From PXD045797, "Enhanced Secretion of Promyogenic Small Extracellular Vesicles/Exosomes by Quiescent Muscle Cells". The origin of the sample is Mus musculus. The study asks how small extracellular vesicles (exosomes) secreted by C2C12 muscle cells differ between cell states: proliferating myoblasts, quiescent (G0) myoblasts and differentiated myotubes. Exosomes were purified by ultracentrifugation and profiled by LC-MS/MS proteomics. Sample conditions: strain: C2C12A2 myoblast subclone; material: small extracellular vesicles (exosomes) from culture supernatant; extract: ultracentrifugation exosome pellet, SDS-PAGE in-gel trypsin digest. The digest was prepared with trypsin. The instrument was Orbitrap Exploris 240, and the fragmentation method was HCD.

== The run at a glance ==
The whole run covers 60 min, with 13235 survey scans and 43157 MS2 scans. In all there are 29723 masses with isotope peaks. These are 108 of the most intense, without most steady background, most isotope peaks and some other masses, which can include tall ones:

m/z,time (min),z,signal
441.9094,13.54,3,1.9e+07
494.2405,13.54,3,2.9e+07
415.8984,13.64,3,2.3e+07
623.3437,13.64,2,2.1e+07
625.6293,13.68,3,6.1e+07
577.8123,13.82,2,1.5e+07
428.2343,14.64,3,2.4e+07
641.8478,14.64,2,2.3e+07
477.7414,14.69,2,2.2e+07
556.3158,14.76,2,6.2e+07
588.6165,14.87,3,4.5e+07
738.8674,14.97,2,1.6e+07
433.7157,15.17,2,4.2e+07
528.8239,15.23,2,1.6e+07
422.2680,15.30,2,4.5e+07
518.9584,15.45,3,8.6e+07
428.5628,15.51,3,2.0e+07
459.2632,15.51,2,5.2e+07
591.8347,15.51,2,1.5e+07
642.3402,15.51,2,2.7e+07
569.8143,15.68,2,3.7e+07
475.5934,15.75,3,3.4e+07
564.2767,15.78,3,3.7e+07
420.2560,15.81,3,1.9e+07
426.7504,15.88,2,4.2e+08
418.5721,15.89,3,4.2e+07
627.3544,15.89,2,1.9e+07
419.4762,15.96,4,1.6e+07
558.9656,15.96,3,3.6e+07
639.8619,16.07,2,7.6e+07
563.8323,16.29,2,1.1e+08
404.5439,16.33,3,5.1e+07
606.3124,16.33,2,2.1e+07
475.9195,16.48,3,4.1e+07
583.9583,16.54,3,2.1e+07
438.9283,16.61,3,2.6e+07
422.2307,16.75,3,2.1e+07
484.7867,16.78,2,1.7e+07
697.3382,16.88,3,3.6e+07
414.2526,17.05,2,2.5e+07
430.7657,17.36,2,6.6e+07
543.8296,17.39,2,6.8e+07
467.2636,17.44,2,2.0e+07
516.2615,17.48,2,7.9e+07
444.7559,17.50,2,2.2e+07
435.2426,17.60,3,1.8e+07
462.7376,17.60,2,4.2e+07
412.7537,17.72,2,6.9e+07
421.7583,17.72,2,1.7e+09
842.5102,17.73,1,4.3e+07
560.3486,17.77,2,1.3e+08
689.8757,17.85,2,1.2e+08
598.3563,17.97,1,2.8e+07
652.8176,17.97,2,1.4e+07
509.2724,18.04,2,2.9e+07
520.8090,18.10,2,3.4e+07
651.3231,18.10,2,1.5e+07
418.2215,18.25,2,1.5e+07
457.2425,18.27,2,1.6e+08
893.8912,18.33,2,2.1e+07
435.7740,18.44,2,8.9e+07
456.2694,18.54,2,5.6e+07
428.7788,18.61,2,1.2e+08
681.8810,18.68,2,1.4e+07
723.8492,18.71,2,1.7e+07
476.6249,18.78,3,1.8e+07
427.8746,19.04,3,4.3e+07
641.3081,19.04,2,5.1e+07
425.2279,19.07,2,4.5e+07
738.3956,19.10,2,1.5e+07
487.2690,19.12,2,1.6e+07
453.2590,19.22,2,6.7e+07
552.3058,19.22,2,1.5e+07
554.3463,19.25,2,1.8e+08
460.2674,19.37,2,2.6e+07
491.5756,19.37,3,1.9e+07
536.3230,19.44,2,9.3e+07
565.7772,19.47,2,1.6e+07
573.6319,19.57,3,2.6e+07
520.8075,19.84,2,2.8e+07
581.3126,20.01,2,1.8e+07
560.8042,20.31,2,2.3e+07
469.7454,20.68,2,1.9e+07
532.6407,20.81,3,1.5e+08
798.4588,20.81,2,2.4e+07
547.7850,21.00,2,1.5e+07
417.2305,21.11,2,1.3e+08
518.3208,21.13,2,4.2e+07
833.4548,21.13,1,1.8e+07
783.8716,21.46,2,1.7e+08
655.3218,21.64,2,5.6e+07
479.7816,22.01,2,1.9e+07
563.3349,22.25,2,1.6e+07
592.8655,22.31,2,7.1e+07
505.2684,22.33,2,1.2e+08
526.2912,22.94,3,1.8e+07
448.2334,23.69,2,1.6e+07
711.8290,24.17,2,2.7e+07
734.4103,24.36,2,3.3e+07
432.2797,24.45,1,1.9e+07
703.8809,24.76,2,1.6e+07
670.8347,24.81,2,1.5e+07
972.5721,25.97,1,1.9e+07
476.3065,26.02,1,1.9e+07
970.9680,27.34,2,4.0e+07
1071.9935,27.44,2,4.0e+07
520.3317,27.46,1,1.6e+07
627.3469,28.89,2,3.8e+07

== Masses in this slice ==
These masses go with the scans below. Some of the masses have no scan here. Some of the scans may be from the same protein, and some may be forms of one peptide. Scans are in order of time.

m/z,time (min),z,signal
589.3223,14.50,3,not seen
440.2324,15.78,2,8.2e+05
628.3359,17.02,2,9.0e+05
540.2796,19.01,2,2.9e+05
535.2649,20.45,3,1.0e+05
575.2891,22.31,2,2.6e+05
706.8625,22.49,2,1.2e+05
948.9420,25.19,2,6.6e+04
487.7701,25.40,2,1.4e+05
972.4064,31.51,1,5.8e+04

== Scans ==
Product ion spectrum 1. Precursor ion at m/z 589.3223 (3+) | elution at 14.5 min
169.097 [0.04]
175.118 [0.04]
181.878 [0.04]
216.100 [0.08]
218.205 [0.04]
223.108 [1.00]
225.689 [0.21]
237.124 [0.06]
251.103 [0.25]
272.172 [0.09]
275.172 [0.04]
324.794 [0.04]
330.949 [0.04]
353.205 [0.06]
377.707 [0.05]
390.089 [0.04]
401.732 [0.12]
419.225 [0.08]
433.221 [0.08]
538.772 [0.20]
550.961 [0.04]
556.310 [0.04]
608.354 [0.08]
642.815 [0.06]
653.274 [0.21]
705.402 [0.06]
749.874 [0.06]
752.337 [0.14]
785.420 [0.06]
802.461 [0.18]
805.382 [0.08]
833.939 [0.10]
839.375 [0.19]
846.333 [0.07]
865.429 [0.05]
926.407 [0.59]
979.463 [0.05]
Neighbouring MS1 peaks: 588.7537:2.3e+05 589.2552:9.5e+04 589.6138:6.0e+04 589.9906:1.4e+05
Sequence: VPAARPM[Oxidation]PQPPPAAPPR
Reliability: good
Source protein: Angiopoietin-related protein 2 (Angptl2, Q9R045)
Ion assignments: y1 at 175.118 | y2 at 272.172 | y6 at 608.354 | y7 at 705.402 | y7 2+ at 353.205 | y8 at 802.461 | y8 2+ at 401.732 | y15 2+ at 785.420 | y16 2+ at 833.939

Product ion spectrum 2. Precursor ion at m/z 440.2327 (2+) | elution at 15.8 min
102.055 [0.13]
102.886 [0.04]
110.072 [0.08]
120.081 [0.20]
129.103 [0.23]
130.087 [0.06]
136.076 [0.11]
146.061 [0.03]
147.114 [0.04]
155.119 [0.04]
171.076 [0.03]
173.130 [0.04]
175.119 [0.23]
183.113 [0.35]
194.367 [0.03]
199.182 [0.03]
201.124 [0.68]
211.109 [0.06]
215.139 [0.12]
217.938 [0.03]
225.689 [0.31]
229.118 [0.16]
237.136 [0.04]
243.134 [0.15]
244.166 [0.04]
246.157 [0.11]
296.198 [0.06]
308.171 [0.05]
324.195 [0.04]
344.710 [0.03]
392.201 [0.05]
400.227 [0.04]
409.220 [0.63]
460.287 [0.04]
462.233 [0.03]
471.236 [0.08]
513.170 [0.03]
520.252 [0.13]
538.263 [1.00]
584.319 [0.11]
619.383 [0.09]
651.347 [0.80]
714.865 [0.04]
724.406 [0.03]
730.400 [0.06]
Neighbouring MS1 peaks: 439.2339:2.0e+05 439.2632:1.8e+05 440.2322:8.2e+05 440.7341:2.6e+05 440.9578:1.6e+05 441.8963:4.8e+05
Sequence: EVIEYAR
Reliability: good
Source protein: Beta-hexosaminidase subunit alpha (Hexa, P29416)
Ion assignments: y1 at 175.119 | y2 at 246.157 | y3 at 409.220 | y4 at 538.263 | y5 at 651.347 | b2 at 229.118 | y4-H2O at 520.252 | b2-H2O at 211.109 | b3-H2O at 324.195 | a1 at 102.055 | a2 at 201.124 | internal-IE-CO at 215.139 | internal-IE at 243.134 | immonium Y at 136.076

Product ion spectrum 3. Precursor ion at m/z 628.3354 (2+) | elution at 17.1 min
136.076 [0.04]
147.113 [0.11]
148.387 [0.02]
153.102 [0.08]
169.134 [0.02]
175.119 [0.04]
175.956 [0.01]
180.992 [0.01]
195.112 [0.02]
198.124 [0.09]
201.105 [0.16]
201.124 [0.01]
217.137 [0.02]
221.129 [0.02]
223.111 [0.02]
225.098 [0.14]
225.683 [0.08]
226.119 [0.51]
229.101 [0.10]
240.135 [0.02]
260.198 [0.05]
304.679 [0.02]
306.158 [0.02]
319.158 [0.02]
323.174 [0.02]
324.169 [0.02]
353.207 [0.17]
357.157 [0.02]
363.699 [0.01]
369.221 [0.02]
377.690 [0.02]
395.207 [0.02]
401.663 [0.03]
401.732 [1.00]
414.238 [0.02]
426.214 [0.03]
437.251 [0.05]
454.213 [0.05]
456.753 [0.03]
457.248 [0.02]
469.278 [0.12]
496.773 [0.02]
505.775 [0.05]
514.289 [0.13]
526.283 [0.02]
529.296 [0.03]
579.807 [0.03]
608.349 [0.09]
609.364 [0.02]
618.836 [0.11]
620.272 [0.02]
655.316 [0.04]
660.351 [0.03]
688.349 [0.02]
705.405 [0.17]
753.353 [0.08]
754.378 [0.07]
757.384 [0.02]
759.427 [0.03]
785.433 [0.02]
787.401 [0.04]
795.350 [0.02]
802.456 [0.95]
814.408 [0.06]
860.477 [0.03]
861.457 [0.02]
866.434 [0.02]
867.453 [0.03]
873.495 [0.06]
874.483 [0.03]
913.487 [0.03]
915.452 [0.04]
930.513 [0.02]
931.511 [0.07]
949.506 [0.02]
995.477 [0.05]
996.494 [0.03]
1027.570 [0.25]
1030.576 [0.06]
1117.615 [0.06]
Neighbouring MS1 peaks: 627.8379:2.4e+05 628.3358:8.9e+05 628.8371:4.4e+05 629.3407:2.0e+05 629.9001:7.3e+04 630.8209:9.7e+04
Against scan 1, this peptide measures about 510.29 Da lighter. Shared peaks include scan 1's y1, y6, y7, y7 2+, y8 and y8 2+.
Sequence: PMPQPPPAAPPR
Reliability: firm
Source protein: Angiopoietin-related protein 2 (Angptl2, Q9R045)
Ion assignments: y1 at 175.119 | y3 at 369.221 | y6 at 608.349 | y6 2+ at 304.679 | y7 at 705.405 | y7 2+ at 353.207 | y8 at 802.456 | y8 2+ at 401.732 | y9 at 930.513 | y10 at 1027.570 | y10 2+ at 514.289 | y11 2+ at 579.807 | b2 at 229.101 | b4 at 454.213 | y8-NH3 at 785.433 | y9-NH3 at 913.487 | y9-NH3 2+ at 457.248 | y10-NH3 2+ at 505.775 | a2 at 201.105 | a4 at 426.214 | internal-PP at 195.112 | internal-PQ-CO at 198.124 | internal-PQ at 226.119 | internal-PAA at 240.135 | internal-PQP at 323.174 | internal-MPQ at 357.157

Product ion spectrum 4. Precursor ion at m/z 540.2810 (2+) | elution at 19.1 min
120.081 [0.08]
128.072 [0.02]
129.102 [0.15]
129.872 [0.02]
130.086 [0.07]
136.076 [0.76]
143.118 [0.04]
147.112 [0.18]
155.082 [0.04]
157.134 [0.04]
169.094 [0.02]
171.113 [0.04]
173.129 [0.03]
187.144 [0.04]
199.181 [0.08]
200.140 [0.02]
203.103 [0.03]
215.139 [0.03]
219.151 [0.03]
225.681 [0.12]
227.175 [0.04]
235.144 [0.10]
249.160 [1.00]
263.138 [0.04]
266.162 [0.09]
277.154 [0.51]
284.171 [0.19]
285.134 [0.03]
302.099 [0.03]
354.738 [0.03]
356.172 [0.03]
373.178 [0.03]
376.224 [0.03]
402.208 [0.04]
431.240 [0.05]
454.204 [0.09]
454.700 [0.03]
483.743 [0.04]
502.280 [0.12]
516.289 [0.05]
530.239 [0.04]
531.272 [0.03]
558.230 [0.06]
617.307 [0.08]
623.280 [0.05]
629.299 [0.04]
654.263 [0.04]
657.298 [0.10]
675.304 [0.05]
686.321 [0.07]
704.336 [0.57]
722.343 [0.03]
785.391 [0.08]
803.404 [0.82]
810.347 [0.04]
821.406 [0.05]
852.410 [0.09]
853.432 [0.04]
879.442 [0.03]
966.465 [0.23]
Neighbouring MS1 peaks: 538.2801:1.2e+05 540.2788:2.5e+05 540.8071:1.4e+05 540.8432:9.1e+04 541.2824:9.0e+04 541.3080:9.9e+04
Sequence: LYVSDAFHK
Reliability: firm
Ion assignments: y1 at 147.112 | y2 at 284.171 | y3 at 431.240 | y4 at 502.280 | y5 at 617.307 | y6 at 704.336 | y7 at 803.404 | y7 2+ at 402.208 | y8 at 966.465 | y8 2+ at 483.743 | b2 at 277.154 | b3 at 376.224 | y1-H2O at 129.102 | y1-NH3 at 130.086 | y2-H2O at 266.162 | y6-H2O at 686.321 | y7-H2O at 785.391 | a2 at 249.160 | precursor-H2O 2+ at 531.272 | internal-YV-CO at 235.144 | internal-YV at 263.138 | internal-FH at 285.134 | internal-AFH at 356.172 | immonium F at 120.081 | immonium Y at 136.076

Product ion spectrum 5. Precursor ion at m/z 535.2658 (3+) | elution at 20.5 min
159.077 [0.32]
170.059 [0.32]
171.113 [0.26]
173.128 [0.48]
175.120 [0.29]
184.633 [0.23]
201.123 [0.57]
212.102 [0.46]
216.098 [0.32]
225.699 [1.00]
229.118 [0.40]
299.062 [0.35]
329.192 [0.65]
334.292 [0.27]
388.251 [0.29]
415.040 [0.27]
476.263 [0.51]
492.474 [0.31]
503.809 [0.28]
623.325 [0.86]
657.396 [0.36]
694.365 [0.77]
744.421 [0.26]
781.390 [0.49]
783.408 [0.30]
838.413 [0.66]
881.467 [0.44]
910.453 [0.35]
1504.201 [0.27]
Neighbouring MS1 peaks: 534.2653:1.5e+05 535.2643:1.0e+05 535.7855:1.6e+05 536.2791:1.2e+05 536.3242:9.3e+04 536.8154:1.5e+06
Sequence: none found

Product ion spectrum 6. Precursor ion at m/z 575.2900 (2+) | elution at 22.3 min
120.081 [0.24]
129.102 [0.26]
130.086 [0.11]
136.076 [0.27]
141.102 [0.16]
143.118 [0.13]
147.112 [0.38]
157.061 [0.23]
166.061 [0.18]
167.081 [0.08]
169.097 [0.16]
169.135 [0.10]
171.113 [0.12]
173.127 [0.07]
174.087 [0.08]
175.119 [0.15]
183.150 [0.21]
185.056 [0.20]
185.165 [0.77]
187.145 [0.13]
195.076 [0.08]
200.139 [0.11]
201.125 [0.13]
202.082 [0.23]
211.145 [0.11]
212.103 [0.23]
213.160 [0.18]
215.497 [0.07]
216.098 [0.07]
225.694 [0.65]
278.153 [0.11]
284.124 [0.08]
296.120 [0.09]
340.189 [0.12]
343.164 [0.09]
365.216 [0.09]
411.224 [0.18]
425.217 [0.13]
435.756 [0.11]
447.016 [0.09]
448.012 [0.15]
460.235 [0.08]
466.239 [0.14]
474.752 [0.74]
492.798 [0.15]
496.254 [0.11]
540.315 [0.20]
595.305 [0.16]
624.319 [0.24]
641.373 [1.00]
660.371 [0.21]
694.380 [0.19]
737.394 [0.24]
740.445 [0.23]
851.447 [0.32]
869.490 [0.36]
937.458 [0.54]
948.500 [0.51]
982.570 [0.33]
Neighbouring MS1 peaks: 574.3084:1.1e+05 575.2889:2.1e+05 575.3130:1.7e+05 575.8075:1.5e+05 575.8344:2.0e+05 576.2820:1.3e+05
Sequence: SNPNIQAFMK
Reliability: firm
Source protein: Beta-hexosaminidase subunit alpha (Hexa, P29416)
Ion assignments: y1 at 147.112 | y2 at 278.153 | y3 at 425.217 | y4 at 496.254 | y5 at 624.319 | y6 at 737.394 | y7 at 851.447 | y8 at 948.500 | y8 2+ at 474.752 | b2 at 202.082 | y1-H2O at 129.102 | y1-NH3 at 130.086 | y8-NH3 2+ at 466.239 | b2-NH3 at 185.056 | a2 at 174.087 | immonium F at 120.081

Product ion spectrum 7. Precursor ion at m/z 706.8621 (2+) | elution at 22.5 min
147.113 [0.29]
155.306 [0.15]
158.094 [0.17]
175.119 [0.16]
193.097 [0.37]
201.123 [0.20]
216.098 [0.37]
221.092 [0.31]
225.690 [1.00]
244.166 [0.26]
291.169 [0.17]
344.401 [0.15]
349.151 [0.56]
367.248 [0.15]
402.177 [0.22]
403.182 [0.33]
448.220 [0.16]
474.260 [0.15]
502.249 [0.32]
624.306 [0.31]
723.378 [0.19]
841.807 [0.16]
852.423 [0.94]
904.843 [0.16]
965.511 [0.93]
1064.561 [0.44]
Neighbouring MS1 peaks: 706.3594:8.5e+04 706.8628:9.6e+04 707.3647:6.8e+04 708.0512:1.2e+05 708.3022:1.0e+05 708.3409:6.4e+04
Sequence: GYQVIEVTAYNR
Reliability: firm
Source protein: Alpha-sarcoglycan (Sgca, P82350)
Ion assignments: y1 at 175.119 | y5 at 624.306 | y6 at 723.378 | y7 at 852.423 | y8 at 965.511 | y9 at 1064.561 | b2 at 221.092 | b3 at 349.151 | b4 at 448.220 | y1-NH3 at 158.094 | a2 at 193.097 | internal-VT at 201.123

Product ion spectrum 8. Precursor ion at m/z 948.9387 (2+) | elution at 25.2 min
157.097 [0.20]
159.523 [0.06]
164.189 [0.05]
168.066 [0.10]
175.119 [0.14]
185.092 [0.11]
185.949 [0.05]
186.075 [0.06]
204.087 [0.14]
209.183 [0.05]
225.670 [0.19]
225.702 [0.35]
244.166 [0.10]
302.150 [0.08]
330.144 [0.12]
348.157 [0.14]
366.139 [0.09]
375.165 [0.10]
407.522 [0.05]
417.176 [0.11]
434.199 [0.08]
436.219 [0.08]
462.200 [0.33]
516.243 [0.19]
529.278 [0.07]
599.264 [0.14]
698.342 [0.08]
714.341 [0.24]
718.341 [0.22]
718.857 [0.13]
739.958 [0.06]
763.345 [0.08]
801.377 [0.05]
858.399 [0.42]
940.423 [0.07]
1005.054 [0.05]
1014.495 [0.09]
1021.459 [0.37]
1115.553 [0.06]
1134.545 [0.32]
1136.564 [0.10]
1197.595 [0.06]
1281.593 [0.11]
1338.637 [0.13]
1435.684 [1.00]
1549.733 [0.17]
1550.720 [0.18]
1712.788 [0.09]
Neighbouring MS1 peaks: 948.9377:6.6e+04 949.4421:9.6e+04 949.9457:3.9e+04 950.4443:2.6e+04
Sequence: SPYNPGFLYGSPTPEDR
Reliability: firm
Source protein: Alpha-sarcoglycan (Sgca, P82350)
Ion assignments: y1 at 175.119 | y4 at 516.243 | y6 at 714.341 | y7 at 801.377 | y8 at 858.399 | y9 at 1021.459 | y10 at 1134.545 | y12 at 1338.637 | y13 at 1435.684 | y13 2+ at 718.341 | y14 at 1549.733 | y15 at 1712.788 | b2 at 185.092 | b3 at 348.157 | b4 at 462.200 | b7 at 763.345 | b3-H2O at 330.144 | a2 at 157.097 | precursor-NH3 2+ at 940.423 | internal-PGF at 302.150 | internal-PYN at 375.165

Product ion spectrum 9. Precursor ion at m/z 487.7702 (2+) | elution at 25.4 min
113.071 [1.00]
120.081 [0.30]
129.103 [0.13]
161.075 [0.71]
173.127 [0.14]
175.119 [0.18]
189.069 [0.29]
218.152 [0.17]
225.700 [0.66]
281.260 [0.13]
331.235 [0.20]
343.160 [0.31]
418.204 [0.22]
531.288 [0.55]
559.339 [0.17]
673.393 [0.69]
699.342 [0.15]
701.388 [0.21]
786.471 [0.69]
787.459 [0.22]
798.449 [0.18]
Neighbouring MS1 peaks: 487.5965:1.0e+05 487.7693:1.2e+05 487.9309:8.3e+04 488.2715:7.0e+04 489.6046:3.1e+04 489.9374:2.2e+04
Sequence: GMINDLLAK
Reliability: firm
Source protein: Plasminogen activator inhibitor 1 (Serpine1, P22777)
Ion assignments: y2 at 218.152 | y3 at 331.235 | y5 at 559.339 | y6 at 673.393 | y7 at 786.471 | b2 at 189.069 | y1-H2O at 129.103 | a2 at 161.075 | internal-IND at 343.160

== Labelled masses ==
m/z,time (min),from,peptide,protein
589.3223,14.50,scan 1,VPAARPM[Oxidation]PQPPPAAPPR,Angptl2
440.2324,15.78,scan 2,EVIEYAR,Hexa
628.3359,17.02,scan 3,PMPQPPPAAPPR,Angptl2
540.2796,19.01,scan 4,LYVSDAFHK,-
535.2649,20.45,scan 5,unassigned,-
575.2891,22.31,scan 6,SNPNIQAFMK,Hexa
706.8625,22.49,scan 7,GYQVIEVTAYNR,Sgca
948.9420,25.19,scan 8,SPYNPGFLYGSPTPEDR,Sgca
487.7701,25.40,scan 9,GMINDLLAK,Serpine1
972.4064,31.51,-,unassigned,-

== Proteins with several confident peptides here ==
- Scans 1 and 3: 2 peptides of Angiopoietin-related protein 2 (Angptl2, Q9R045). These scans cover residues 207-223 of its 493 residues.
- Scans 2 and 6: 2 peptides of Beta-hexosaminidase subunit alpha (Hexa, P29416). These scans cover residues 241-247 and 331-340 of its 528 residues.
- Scans 7 and 8: 2 peptides of Alpha-sarcoglycan (Sgca, P82350). These scans cover residues 82-110 of its 387 residues.